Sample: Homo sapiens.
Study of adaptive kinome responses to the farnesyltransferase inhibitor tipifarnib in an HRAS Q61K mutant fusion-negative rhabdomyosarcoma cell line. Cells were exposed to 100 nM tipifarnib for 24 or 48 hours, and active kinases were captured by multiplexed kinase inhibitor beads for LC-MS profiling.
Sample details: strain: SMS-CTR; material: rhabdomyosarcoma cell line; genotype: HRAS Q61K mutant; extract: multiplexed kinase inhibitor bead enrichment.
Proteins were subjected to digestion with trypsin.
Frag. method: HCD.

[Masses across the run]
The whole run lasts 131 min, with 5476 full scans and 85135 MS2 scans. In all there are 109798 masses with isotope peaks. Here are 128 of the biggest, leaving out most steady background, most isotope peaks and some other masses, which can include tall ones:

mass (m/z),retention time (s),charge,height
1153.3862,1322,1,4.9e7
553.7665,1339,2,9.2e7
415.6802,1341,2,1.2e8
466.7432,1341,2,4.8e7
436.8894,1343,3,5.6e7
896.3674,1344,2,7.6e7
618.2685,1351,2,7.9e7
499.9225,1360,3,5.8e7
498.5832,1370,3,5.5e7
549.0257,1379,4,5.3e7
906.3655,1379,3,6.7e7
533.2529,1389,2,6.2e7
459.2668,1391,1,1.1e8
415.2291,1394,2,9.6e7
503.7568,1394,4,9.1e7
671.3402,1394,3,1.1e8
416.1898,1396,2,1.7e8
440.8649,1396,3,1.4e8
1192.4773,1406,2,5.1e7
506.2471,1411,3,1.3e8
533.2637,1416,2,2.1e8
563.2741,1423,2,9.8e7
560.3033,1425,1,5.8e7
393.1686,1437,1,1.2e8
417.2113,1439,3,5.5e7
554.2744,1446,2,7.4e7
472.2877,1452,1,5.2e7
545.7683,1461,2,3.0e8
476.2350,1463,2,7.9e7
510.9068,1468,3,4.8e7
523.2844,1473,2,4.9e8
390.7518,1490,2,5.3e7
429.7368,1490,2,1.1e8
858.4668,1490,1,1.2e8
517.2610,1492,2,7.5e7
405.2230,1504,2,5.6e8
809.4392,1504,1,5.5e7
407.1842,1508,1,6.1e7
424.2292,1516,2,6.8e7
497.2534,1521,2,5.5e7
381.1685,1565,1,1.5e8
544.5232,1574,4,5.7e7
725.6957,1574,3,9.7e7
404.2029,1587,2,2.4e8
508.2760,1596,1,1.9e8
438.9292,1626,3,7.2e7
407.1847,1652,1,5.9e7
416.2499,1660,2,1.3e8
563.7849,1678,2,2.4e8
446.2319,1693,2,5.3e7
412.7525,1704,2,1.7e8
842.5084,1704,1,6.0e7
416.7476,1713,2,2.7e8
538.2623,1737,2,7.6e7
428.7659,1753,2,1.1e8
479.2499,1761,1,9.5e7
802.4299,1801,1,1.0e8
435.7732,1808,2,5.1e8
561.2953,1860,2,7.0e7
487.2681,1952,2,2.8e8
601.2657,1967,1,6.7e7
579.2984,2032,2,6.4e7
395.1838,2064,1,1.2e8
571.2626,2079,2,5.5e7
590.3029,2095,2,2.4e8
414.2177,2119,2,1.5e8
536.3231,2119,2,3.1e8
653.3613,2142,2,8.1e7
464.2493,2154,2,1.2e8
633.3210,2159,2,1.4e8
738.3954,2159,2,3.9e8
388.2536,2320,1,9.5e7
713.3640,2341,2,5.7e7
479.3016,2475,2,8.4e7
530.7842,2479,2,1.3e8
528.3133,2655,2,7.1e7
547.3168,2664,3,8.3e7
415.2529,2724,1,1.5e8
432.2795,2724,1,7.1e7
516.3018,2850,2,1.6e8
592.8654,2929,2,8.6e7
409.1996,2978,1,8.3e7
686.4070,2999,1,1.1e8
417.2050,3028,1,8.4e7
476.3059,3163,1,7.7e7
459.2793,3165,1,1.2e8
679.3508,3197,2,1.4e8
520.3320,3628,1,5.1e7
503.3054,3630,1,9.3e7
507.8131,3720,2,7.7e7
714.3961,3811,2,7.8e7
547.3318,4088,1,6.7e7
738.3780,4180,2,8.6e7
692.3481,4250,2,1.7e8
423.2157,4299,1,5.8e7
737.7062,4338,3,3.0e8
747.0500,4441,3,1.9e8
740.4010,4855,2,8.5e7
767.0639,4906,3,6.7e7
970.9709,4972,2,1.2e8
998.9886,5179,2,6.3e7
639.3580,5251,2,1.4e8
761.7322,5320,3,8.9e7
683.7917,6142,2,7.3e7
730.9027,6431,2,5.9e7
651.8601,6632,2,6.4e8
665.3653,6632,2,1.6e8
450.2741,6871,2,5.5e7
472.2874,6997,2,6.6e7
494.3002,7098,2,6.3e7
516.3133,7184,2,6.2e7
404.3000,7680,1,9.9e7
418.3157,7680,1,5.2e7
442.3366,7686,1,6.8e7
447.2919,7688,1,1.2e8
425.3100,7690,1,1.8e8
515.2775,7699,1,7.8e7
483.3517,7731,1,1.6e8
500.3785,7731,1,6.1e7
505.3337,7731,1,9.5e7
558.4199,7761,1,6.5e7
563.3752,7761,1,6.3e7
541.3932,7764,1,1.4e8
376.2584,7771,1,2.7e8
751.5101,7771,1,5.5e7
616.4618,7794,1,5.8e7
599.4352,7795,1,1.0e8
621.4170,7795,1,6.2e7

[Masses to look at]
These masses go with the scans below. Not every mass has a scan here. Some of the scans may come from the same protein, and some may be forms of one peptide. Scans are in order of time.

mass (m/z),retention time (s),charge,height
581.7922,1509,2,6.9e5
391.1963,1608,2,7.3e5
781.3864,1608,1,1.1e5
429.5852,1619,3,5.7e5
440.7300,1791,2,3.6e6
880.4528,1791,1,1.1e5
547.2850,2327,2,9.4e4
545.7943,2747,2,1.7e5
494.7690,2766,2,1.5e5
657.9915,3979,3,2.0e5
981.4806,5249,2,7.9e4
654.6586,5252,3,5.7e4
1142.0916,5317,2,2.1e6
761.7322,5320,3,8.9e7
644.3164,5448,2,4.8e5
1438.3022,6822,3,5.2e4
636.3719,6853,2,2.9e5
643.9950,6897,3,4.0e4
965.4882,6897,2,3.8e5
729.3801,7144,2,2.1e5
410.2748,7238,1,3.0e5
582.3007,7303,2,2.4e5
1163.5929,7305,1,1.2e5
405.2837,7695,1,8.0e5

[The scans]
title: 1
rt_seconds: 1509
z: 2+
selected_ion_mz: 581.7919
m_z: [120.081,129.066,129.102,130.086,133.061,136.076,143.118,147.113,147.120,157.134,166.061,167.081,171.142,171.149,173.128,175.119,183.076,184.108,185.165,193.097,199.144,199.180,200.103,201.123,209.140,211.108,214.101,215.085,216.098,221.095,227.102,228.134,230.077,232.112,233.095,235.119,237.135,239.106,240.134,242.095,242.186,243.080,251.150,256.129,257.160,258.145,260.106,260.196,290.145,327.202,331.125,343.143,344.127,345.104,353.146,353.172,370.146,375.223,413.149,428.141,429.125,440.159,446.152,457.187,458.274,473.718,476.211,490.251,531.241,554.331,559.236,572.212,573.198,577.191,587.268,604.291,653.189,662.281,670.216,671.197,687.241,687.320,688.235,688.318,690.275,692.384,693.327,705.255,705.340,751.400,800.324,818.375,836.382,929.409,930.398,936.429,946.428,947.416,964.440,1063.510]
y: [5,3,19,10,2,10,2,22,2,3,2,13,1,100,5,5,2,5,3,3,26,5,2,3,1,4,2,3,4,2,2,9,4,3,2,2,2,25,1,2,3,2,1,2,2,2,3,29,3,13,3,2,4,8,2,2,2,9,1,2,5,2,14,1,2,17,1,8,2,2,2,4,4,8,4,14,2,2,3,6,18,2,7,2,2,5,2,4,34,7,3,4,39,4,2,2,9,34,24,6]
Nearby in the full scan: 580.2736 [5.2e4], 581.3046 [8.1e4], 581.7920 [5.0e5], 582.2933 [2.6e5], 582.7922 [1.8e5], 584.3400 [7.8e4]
Peak labels:
y1-H2O	129.102
y1-NH3	130.086
y1	147.113
a2	171.149
b2	199.144
int(MT-H2O)	215.085
int(TN)	216.098
int(VQ)	228.134
int(ND)	230.077
int(QM-CO)	232.112
int(MT)	233.095
y2-H2O	242.186
int(QM)	260.106
y2	260.196
b3	327.202
int(TND)	331.125
int(NDD)	345.104
y6^2	353.172
y3	375.223
int(TNDD)	446.152
y8-H2O^2	473.718
y4	490.251
y5-NH3	587.268
y5	604.291
y6-NH3	688.318
y6	705.340
y7-H2O	818.375
y7	836.382
y8-H2O	946.428
y8-NH3	947.416
y8	964.440
y9	1063.510
Ranked matches:
#1 VVQMTNDDIK [0.99]

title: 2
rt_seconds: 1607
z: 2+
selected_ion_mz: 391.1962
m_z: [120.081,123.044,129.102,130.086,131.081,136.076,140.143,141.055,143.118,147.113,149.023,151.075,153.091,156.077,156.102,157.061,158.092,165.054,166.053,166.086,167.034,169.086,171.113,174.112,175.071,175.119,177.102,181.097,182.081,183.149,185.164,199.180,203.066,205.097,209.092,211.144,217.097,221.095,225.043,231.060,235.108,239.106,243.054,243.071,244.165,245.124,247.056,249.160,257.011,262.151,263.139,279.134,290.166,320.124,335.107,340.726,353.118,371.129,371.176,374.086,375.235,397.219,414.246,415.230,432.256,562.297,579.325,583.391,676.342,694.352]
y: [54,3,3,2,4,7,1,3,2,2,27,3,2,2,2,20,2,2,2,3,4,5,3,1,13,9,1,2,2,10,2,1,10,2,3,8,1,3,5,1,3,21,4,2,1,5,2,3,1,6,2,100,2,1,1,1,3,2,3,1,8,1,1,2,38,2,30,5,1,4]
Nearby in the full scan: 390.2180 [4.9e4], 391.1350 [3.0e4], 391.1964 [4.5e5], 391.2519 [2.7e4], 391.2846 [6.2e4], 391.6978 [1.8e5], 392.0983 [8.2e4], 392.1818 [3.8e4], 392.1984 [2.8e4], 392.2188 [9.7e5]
Peak labels:
Imm-F	120.081
y1-NH3	158.092
a2	175.071
y1	175.119
b2	203.066
y2-NH3	245.124
y2	262.151
y5^2	290.166
int(DFG)	320.124
y3	375.235
y4-H2O	414.246
y4-NH3	415.230
y4	432.256
y5-NH3	562.297
y5	579.325
y6-H2O	676.342
y6	694.352
Ranked matches:
#1 SDFGLSR [0.99]

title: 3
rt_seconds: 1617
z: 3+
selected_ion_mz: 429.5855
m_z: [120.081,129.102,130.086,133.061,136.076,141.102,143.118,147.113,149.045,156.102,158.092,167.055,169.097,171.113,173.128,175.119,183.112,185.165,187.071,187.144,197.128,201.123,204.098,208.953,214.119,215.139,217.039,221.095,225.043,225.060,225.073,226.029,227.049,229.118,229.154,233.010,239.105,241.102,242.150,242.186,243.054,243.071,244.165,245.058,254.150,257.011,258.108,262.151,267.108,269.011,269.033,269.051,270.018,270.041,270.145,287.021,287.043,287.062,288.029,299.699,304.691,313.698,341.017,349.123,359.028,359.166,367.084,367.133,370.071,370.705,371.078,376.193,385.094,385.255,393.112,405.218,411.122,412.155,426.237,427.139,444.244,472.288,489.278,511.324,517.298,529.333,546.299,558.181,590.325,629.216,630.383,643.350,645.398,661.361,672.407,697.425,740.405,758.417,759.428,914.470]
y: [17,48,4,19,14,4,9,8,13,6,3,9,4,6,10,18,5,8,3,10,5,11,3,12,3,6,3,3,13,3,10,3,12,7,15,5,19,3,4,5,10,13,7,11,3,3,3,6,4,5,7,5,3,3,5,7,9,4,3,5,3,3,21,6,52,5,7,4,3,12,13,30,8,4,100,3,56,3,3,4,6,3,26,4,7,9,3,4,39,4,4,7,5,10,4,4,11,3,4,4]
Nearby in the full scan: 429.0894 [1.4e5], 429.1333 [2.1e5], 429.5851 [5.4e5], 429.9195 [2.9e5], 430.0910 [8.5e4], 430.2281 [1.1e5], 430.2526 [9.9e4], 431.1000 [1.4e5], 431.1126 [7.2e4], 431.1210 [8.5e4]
Peak labels:
y1-NH3	158.092
y1	175.119
b2	242.186
y2	262.151
int(PAT)	270.145
b6-H2O^2	304.691
b6^2	313.698
y3-NH3	359.166
y7-H2O^2	370.705
y3	376.193
y4	489.278
b5-H2O	511.324
b5	529.333
y5	590.325
y6-H2O	643.350
y6	661.361
b7	697.425
y7-H2O	740.405
y7	758.417
y9-H2O	914.470
Ranked matches:
#1 IKLSSPATLNSR [0.99]

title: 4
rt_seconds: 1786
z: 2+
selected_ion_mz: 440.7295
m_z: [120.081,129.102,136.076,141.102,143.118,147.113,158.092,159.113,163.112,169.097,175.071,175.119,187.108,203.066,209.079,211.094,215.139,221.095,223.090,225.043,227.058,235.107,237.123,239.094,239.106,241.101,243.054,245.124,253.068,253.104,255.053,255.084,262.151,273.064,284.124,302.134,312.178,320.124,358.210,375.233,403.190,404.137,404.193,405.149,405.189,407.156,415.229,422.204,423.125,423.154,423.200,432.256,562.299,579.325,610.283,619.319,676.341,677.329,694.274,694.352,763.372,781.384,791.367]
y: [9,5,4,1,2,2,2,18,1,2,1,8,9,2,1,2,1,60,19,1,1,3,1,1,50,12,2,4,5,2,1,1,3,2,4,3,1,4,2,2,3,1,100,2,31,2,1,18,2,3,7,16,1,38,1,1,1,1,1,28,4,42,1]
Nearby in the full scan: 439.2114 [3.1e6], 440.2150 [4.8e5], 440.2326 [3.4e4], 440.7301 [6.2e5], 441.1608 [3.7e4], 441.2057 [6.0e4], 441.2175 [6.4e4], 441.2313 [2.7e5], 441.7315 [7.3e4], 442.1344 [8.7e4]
Relative to scan 2, the neutral mass is about 99.07 Da heavier. Shared peaks include that scan's y1, y2, y3, y4, y5 and y6. Moved by the same mass: that scan's b2 to 302.134 (b3 here).
Peak labels:
Imm-F	120.081
y1-NH3	158.092
a2	159.113
b2-H2O	169.097
y1	175.119
b2	187.108
y2-NH3	245.124
y2	262.151
b3-H2O	284.124
b3	302.134
int(DFG)	320.124
y3-NH3	358.210
y3	375.233
int(SDFG)	407.156
y4-NH3	415.229
y4	432.256
y5-NH3	562.299
y5	579.325
y6-H2O	676.341
y6-NH3	677.329
y6	694.352
y7-H2O	763.372
y7	781.384
Ranked matches:
#1 VSDFGLSR [0.99]

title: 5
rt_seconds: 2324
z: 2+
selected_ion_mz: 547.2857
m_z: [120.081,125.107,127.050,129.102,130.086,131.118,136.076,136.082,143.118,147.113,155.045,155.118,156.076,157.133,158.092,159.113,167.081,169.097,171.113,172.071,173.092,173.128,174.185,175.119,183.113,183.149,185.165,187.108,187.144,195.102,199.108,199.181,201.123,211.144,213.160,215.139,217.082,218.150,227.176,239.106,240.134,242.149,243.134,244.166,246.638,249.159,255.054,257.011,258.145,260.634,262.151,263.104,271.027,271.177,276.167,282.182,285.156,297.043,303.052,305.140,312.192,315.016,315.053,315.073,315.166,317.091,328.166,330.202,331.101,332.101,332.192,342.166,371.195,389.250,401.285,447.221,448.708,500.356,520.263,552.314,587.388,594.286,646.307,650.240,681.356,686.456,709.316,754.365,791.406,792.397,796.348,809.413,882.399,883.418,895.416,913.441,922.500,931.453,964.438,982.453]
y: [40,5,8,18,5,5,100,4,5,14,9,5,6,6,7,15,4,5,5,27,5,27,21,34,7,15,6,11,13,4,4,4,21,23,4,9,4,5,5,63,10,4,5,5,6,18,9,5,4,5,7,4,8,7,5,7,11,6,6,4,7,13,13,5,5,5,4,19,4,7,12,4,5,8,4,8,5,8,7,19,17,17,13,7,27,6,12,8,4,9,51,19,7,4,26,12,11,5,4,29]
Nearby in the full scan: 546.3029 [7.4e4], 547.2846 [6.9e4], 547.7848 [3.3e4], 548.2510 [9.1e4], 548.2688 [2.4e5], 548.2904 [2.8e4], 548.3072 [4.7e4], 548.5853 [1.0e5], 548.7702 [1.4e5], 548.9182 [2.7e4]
Peak labels:
Imm-Y	136.076
b2-NH3	155.045
y1-NH3	158.092
b2	172.071
y1	175.119
y2	276.167
b3	285.156
int(LQE)	371.195
y3	389.250
y4	552.314
y5	681.356
y6-H2O	791.406
y6	809.413
y7	922.500
Ranked matches:
#1 GNLQEYLTR [0.99]

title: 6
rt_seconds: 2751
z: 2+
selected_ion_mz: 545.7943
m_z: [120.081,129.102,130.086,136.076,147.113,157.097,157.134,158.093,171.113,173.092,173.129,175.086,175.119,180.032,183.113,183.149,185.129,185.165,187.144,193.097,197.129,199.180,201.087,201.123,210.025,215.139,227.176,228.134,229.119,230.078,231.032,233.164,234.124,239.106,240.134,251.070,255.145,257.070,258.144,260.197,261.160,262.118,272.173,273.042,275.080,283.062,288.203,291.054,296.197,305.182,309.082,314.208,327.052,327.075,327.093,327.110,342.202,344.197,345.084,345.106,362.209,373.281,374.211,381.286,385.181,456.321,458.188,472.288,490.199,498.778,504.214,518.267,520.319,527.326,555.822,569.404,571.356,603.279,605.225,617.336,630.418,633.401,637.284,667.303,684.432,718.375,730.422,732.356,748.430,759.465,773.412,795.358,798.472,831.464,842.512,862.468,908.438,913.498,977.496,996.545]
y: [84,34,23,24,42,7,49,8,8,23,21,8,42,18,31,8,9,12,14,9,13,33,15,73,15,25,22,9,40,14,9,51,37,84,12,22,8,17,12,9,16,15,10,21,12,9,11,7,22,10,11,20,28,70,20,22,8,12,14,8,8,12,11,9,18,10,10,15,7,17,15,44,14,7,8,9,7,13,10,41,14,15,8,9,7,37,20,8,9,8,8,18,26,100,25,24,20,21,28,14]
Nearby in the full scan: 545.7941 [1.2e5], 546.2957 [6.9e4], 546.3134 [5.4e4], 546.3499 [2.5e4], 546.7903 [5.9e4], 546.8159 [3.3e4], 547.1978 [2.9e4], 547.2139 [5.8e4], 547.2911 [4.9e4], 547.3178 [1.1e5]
Peak labels:
y1-H2O	129.102
y1-NH3	130.086
y1	147.113
a2	201.123
b2	229.119
y2	260.197
y3	373.281
y4-CH4SO	456.321
b4	458.188
y4	520.319
y5-CH4SO	569.404
y5	633.401
y6-CH4SO	684.432
y6-H2O	730.422
y6	748.430
y7-CH4SO	798.472
y7	862.468
y8-CH4SO	913.498
y8	977.496
Ranked matches:
#1 LDNDIM[Oxidation]LIK [0.99]

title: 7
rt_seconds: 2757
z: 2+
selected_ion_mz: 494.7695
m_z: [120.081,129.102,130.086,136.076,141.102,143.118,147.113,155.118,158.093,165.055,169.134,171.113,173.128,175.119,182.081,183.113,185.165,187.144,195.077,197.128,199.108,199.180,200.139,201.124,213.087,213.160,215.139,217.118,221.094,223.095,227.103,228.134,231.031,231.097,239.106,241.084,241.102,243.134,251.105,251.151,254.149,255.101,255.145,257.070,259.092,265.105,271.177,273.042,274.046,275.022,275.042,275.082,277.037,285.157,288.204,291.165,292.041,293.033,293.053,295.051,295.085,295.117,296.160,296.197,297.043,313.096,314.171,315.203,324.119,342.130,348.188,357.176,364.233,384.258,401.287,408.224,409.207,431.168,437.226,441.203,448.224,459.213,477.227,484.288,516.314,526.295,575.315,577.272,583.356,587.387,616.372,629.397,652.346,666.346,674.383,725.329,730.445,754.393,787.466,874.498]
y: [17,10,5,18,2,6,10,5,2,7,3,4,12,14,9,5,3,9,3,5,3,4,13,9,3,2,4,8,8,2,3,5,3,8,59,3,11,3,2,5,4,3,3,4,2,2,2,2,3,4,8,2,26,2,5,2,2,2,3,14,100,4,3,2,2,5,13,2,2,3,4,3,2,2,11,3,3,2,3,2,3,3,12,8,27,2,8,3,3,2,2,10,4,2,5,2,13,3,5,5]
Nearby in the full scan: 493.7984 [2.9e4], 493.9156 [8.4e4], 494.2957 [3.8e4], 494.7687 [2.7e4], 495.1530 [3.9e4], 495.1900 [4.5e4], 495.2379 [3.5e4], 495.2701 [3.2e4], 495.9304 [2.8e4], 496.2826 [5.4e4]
Peak labels:
y1-NH3	158.093
y1	175.119
a2	231.097
b2-H2O	241.084
b2	259.092
y2-NH3	271.177
y2	288.204
y5^2	315.203
b3-H2O	342.130
y3-NH3	384.258
y3	401.287
y4	516.314
y5	629.397
y6	730.445
Ranked matches:
#1 EETIDILR [0.90]

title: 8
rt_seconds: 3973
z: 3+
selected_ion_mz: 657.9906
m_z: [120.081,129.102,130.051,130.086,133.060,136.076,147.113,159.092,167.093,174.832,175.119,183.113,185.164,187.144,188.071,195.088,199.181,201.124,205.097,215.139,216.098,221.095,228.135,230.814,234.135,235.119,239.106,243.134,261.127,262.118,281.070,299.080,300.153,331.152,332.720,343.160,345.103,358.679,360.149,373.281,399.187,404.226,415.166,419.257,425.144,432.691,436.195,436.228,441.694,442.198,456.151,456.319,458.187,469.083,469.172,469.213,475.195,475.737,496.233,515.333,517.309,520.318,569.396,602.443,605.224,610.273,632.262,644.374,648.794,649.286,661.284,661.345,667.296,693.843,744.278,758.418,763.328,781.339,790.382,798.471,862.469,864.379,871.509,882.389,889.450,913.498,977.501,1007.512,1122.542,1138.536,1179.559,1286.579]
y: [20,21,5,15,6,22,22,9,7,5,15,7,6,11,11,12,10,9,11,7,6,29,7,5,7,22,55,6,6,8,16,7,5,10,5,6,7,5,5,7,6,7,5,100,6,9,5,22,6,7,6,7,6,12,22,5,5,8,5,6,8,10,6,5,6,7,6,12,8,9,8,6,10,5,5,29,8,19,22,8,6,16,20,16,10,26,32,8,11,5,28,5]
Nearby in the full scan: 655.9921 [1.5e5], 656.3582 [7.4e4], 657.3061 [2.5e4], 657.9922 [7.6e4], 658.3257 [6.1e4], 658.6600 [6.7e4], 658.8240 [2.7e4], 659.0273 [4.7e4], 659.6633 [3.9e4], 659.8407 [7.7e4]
Against scan 6, this peptide measures about 881.38 Da heavier. Shared peaks include scan 6's y1, y3, y4, y7 and y8.
Peak labels:
Imm-F	120.081
y1-H2O	129.102
y1-NH3	130.086
y1	147.113
y3^2	187.144
b2	235.119
b3-H2O	331.152
int(LDN)	343.160
int(DND)	345.103
y3	373.281
b8-H2O^2	432.691
b8^2	441.694
b8^2+i	442.198
y4-CH4SO	456.319
int(LDND)	458.187
b4	496.233
y4	520.318
b5	610.273
b6-H2O	649.286
b12-H2O^2	661.284
b6	667.296
b7-H2O	763.328
b7	781.339
y7-CH4SO	798.471
y7	862.469
b8-H2O	864.379
b8	882.389
y8-CH4SO	913.498
y8	977.501
Ranked matches:
#1 HPNFNGNTLDNDIM[Oxidation]LIK [0.99]

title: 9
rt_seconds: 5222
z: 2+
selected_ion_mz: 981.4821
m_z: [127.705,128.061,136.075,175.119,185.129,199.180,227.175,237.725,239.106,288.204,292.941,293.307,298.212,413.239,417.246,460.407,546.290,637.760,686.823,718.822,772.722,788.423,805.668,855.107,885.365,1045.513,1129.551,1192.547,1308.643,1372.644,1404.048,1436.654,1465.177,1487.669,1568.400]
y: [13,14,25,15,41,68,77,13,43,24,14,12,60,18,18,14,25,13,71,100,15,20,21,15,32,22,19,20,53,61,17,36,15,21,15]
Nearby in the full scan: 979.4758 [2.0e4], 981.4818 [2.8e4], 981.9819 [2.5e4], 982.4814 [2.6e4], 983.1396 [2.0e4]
Peak labels:
y1	175.119
int(LA)	185.129
a2	199.180
b2	227.175
y2	288.204
b3	298.212
int(LALD)	413.239
y3	417.246
y4	546.290
y11-CH4SO^2	686.823
y11^2	718.822
y6	788.423
y8	1045.513
y9	1192.547
y11-CH4SO	1372.644
y11	1436.654
y12-CH4SO	1487.669
Ranked matches:
#1 LLALDPM[Oxidation]M[Oxidation]EQEIEEIR [0.99]

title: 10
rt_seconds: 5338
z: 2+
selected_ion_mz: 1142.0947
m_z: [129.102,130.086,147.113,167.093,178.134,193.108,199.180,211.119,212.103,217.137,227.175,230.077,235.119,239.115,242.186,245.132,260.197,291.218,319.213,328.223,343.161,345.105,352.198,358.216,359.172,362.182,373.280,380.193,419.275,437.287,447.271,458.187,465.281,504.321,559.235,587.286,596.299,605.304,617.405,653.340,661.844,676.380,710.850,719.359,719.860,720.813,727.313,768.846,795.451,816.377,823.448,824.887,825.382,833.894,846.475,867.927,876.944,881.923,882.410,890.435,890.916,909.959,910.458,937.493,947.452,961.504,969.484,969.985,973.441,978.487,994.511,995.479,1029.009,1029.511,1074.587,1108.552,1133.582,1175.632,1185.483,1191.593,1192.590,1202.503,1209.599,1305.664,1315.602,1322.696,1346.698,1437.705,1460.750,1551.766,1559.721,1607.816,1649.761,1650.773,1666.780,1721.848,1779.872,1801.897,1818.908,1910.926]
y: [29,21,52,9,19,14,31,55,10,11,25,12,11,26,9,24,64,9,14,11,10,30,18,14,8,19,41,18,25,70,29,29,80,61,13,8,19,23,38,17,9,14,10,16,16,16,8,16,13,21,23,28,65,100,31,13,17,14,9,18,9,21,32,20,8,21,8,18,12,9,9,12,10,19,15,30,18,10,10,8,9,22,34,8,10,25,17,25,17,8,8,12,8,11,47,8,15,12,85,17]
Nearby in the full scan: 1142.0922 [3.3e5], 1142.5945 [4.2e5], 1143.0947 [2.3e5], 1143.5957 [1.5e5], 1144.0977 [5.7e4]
Compared with scan 6, the neutral mass is about 1192.60 Da heavier. Recurring here: scan 6's y1, y2 and y3.
Peak labels:
y1-H2O	129.102
y1-NH3	130.086
y1	147.113
a2	199.180
int(TH-CO)	211.119
int(PN)	212.103
int(IM-CO)	217.137
b2	227.175
int(DN)	230.077
int(HP)	235.119
int(TH)	239.115
y2-H2O	242.186
int(IM)	245.132
y2	260.197
b3	328.223
int(LDN)	343.161
int(DND)	345.105
int(ITH)	352.198
int(IML)	358.216
int(PNF)	359.172
y3	373.280
a4	437.287
b4-H2O	447.271
int(LDND)	458.187
b4	465.281
y4	504.321
b11-H2O^2	596.299
b11^2	605.304
y5	617.405
b12-NH3^2	653.340
b12^2	661.844
b6	676.380
b13-NH3^2	710.850
b13^2	719.359
b13^2+i	719.860
a7	795.451
b7	823.448
b15-H2O^2	824.887
b15-NH3^2	825.382
b15^2	833.894
y7	846.475
b16-NH3^2	881.923
b16^2	890.435
y16^2	909.959
y16^2+i	910.458
b8	937.493
b17-NH3^2	947.452
y8	961.504
y17-H2O^2	969.484
y17-H2O^2+i	969.985
y17^2	978.487
b9	994.511
y18^2	1029.009
y18^2+i	1029.511
y9	1074.587
b10	1108.552
precursor-NH3^2	1133.582
y10	1175.632
b11-H2O	1191.593
b11-H2O+i	1192.590
b11	1209.599
b12-NH3	1305.664
b12	1322.696
y12	1346.698
b13	1437.705
y13	1460.750
b14	1551.766
y14	1607.816
b15-NH3	1649.761
b15-NH3+i	1650.773
b15	1666.780
y15	1721.848
b16	1779.872
y16-NH3	1801.897
y16	1818.908
b17	1910.926
Ranked matches:
#1 IITHPNFNGNTLDNDIMLIK [0.99]

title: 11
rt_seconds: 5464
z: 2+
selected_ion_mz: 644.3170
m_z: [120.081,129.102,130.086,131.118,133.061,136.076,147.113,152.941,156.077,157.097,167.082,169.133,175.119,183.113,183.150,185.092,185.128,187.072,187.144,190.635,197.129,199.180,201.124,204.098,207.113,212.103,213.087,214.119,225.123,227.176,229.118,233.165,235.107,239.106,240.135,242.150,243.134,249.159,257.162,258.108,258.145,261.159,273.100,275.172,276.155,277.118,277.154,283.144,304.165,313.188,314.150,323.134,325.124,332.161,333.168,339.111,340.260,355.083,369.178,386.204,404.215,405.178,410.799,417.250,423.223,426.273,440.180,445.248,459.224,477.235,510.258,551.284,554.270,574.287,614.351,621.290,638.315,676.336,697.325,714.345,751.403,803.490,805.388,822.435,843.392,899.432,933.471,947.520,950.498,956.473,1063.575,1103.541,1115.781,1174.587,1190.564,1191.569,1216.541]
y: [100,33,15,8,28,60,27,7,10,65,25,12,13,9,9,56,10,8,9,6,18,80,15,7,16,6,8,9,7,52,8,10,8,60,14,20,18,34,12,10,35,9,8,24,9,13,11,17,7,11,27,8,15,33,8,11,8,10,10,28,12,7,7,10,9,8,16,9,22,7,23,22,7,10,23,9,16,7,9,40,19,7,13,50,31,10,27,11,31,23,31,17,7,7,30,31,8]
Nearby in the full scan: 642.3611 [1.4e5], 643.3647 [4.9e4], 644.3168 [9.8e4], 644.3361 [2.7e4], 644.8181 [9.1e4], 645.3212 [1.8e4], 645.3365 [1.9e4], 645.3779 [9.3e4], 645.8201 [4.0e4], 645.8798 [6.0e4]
Peak labels:
Imm-F	120.081
y1-H2O	129.102
y1-NH3	130.086
Imm-Y	136.076
y1	147.113
a2	157.097
b2-H2O	167.082
b2	185.092
y2-H2O	257.162
y2-NH3	258.145
y2	275.172
a3	304.165
b3-H2O	314.150
b3	332.161
y3-H2O	386.204
y3	404.215
int(FEQ)	405.178
a4	417.250
int(EYF)	440.180
b4	445.248
int(SFLE)	477.235
y4	551.284
b5	574.287
y5-NH3	697.325
y5	714.345
y6	843.392
y7	956.473
y8	1103.541
y9	1190.564
y9+i	1191.569
Ranked matches:
#1 PSFLEYFEQK [0.99]

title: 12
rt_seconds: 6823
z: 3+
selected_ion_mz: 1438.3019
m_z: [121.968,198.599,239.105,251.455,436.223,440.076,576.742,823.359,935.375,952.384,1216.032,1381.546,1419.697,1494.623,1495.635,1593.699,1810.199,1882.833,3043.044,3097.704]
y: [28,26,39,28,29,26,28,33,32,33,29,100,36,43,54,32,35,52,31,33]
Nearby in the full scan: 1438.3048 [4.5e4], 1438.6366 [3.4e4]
Peak labels:
y4	436.223
y7	823.359
y8-NH3	935.375
y8	952.384
y12	1381.546
y13	1494.623
y13+i	1495.635
y14	1593.699
y17	1882.833
Ranked matches:
#1 VASTMTDGANTMIEHDDTLPSQLGTMVINAEDEEEEGTMK at M+2 [0.45]
#2 VASTMTDGAN[Deamidated]TMIEHDDTLPSQLGTMVINAEDEEEEGTMK at M+1 [0.15]
#3 none of these [0.40]

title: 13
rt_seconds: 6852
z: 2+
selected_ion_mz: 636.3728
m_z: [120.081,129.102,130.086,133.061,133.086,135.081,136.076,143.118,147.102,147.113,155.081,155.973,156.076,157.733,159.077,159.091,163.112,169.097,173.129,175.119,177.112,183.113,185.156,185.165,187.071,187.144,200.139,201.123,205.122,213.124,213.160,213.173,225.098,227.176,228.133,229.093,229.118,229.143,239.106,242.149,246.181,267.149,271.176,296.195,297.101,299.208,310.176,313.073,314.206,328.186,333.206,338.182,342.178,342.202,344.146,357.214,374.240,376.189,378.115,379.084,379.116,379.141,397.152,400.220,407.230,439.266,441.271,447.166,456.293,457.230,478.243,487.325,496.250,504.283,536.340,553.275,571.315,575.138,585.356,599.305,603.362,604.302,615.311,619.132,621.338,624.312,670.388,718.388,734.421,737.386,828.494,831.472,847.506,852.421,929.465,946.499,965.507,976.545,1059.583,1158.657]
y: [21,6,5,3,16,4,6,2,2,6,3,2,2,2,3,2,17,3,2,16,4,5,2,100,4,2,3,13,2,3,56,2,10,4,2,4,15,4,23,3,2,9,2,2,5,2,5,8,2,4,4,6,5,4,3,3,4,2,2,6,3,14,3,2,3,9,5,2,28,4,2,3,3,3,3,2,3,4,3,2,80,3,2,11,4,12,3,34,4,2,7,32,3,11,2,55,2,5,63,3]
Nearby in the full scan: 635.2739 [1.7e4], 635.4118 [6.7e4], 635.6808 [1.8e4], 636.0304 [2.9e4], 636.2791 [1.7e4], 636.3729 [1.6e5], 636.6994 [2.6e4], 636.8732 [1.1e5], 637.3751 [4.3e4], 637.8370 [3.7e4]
Peak labels:
Imm-F	120.081
int(PA)	169.097
y1	175.119
a2	185.165
int(LD-CO)	201.123
b2	213.160
int(LD)	229.118
y2-NH3	271.176
int(VLD)	328.186
int(LDL)	342.202
int(DLD)	344.146
int(LDF)	376.189
y7-H2O^2	407.230
y4-NH3	439.266
b4	441.271
y4	456.293
int(LDLD)	457.230
b5-H2O	536.340
y10-NH3^2	571.315
y5	603.362
y6	718.388
y7	831.472
y8-NH3	929.465
y8	946.499
y9	1059.583
y10	1158.657
Ranked matches:
#1 LVLDLDFPALR [0.99]

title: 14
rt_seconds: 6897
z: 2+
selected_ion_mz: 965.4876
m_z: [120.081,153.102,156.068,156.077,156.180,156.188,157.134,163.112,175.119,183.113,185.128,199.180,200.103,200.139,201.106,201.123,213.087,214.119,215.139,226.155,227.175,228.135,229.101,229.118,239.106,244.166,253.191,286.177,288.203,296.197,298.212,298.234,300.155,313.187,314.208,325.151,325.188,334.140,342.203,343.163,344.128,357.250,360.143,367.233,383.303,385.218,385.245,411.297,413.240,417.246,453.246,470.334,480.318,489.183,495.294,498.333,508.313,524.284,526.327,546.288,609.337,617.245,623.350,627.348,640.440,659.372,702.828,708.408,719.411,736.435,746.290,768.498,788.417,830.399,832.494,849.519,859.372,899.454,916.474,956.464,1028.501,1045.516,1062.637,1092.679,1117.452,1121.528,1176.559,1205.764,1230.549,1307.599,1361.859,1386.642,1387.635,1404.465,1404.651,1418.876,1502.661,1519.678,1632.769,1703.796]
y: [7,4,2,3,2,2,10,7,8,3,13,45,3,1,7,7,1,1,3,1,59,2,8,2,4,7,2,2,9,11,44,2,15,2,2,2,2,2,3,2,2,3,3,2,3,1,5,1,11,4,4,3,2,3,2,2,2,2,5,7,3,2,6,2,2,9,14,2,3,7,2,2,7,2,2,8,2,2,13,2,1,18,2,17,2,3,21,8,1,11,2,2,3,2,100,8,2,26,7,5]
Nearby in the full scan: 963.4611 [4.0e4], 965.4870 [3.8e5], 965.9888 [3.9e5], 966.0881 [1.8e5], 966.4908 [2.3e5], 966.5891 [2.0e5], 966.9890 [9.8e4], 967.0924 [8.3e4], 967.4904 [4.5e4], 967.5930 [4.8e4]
Against scan 9, the neutral mass is about 31.99 Da lighter. The peaks in common include that scan's b2, b3, y1, y2, y3, y4, y6 and y8. Shifted by that mass, divided by the ion's charge: scan 9's y11 to 1404.651, y11^2 to 702.828.
Peak labels:
int(LA-CO)	157.134
y1	175.119
int(LA)	185.128
a2	199.180
int(PM-CO)	201.106
int(LD-CO)	201.123
int(DP)	213.087
b2	227.175
int(PM)	229.101
int(LD)	229.118
y2	288.203
b3	298.212
int(ALD)	300.155
int(DPM)	344.128
int(PMM)	360.143
a4	383.303
b4	411.297
int(LALD)	413.240
y3	417.246
int(PMME)	489.183
b5-H2O	508.313
b5	526.327
y4	546.288
int(PMMEQ)	617.245
y5	659.372
y11^2	702.828
int(PMMEQE)	746.290
y6	788.417
y7-NH3	899.454
y7	916.474
y8	1045.516
y9	1176.559
y10	1307.599
y11-H2O	1386.642
y11-NH3	1387.635
y11	1404.651
y12-NH3	1502.661
y12	1519.678
y13	1632.769
y14	1703.796
Ranked matches:
#1 LLALDPMMEQEIEEIR [0.99]

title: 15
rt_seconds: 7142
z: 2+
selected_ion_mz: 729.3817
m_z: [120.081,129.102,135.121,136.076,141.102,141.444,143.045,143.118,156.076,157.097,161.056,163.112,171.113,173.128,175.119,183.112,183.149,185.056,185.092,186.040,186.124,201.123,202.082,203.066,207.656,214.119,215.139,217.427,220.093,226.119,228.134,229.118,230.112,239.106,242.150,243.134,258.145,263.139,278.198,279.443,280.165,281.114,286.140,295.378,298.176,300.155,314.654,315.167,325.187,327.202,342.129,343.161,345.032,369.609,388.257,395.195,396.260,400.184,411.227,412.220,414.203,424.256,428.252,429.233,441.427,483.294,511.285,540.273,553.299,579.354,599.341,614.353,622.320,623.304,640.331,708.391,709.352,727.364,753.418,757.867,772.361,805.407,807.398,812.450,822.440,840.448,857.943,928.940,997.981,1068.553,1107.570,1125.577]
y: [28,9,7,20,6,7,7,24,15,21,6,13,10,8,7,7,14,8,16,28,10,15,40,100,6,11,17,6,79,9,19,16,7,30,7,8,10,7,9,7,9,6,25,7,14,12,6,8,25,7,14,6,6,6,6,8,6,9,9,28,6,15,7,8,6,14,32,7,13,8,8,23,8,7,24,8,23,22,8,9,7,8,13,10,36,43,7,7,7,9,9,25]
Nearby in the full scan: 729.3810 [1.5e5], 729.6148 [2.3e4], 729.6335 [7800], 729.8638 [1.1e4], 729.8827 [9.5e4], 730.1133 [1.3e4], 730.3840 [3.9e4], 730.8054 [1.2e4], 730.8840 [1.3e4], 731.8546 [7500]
Peak labels:
int(GL-CO)	143.118
a2	157.097
int(GL)	171.113
int(SL-CO)	173.128
int(SL-H2O)	183.112
b2	185.092
int(NV-CO)	186.124
int(SL)	201.123
y2-H2O	202.082
y2-NH3	203.066
int(NV)	214.119
y2	220.093
int(IN)	228.134
int(VE)	229.118
b3-H2O	280.165
int(LDG)	286.140
b3	298.176
y3-H2O	315.167
int(PIN)	325.187
int(INV)	327.202
int(NVE)	343.161
b4-NH3	395.195
int(DGLN)	400.184
b4	412.220
int(PINV)	424.256
int(VESL)	429.233
a5	483.294
b5	511.285
int(PINVE)	553.299
b6-H2O	622.320
b6-NH3	623.304
b6	640.331
b7-H2O	709.352
b7	727.364
a8	812.450
b8-H2O	822.440
b8	840.448
b10	1068.553
b11-H2O	1107.570
b11	1125.577
Ranked matches:
#1 SPINVESLLDGLNS [0.90]

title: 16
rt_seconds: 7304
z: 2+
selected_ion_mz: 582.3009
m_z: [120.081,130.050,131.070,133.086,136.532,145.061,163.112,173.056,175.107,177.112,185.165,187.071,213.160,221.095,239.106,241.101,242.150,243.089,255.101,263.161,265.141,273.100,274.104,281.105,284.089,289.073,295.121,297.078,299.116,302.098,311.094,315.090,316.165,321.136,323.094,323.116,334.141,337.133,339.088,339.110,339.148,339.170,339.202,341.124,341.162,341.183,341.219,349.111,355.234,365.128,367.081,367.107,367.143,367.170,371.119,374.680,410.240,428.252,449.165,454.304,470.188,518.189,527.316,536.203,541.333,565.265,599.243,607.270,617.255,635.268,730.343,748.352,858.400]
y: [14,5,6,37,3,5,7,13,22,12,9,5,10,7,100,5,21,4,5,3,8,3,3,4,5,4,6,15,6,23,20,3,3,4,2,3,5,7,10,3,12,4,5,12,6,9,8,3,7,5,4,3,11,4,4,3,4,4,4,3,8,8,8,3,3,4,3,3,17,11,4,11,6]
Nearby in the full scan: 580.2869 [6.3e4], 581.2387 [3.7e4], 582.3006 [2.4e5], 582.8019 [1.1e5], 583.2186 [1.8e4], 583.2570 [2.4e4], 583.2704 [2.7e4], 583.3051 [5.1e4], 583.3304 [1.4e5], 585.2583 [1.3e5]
Peak labels:
Imm-F	120.081
a2	145.061
b2	173.056
y2	175.107
a3	274.104
b3-H2O	284.089
b3	302.098
int(GEF)	334.141
int(VLQ)	341.219
int(LQL)	355.234
int(SVLQ)	428.252
b4	449.165
int(VLQL)	454.304
b5-H2O	518.189
b5	536.203
a6	607.270
b6-H2O	617.255
b6	635.268
b7-H2O	730.343
b7	748.352
b8-H2O	858.400
Ranked matches:
#1 DGEFSVLQLVG [0.99]

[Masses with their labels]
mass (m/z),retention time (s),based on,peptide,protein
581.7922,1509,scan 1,VVQMTNDDIK,EPHA2
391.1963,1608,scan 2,SDFGLSR,EPHA2 (or a close relative)
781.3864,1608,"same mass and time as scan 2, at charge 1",SDFGLSR,EPHA2 (or a close relative)
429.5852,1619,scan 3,IKLSSPATLNSR,"Trypsin (P00761) of Sus scrofa, a contaminant"
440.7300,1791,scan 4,VSDFGLSR,EPHA2 (or a close relative)
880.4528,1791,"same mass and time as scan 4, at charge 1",VSDFGLSR,EPHA2 (or a close relative)
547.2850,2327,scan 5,GNLQEYLTR,TGFBR2
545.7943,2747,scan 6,LDNDIM[Oxidation]LIK,"Trypsin (P00761) of Sus scrofa, a contaminant"
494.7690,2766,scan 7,EETIDILR,CIP2A
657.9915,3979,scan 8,HPNFNGNTLDNDIM[Oxidation]LIK,"Trypsin (P00761) of Sus scrofa, a contaminant"
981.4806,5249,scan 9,LLALDPM[Oxidation]M[Oxidation]EQEIEEIR,STK4
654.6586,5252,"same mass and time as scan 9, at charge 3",LLALDPM[Oxidation]M[Oxidation]EQEIEEIR,STK4
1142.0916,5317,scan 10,IITHPNFNGNTLDNDIMLIK,"Trypsin (P00761) of Sus scrofa, a contaminant"
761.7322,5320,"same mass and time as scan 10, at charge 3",IITHPNFNGNTLDNDIMLIK,"Trypsin (P00761) of Sus scrofa, a contaminant"
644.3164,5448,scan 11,PSFLEYFEQK,STK4
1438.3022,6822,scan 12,VASTMTDGANTMIEHDDTLPSQLGTMVINAEDEEEEGTMK at M+2 (only a guess),"STK4, if the peptide is right"
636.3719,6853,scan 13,LVLDLDFPALR,ROCK2
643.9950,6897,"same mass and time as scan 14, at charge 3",LLALDPMMEQEIEEIR,STK4
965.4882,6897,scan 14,LLALDPMMEQEIEEIR,STK4
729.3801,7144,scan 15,SPINVESLLDGLNS,ROCK2
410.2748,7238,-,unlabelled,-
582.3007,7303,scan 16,DGEFSVLQLVG,EPHA2
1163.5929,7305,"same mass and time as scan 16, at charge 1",DGEFSVLQLVG,EPHA2
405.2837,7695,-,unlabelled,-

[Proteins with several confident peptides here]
- Scans 1, 2, 4 and 16: 4 peptides of Ephrin type-A receptor 2 (EPHA2, P29317). These scans cover residues 708-718, 755-762 and 936-945 of its 976 residues. 2 of the peptides could also come from a close relative.
- Scans 3, 6, 8 and 10: 4 peptides of Trypsin (P00761, Sus scrofa), a common contaminant. These scans cover residues 78-107 of its 231 residues.
- Scans 9, 11 and 14: 2 peptides of Serine/threonine-protein kinase 4 (STK4, Q13043). These scans cover residues 393-402 and 448-463 of its 487 residues. Scan 12 may belong here too.
- Scans 13 and 15: 2 peptides of Rho-associated protein kinase 2 (ROCK2, O75116). These scans cover residues 39-63 of its 1388 residues.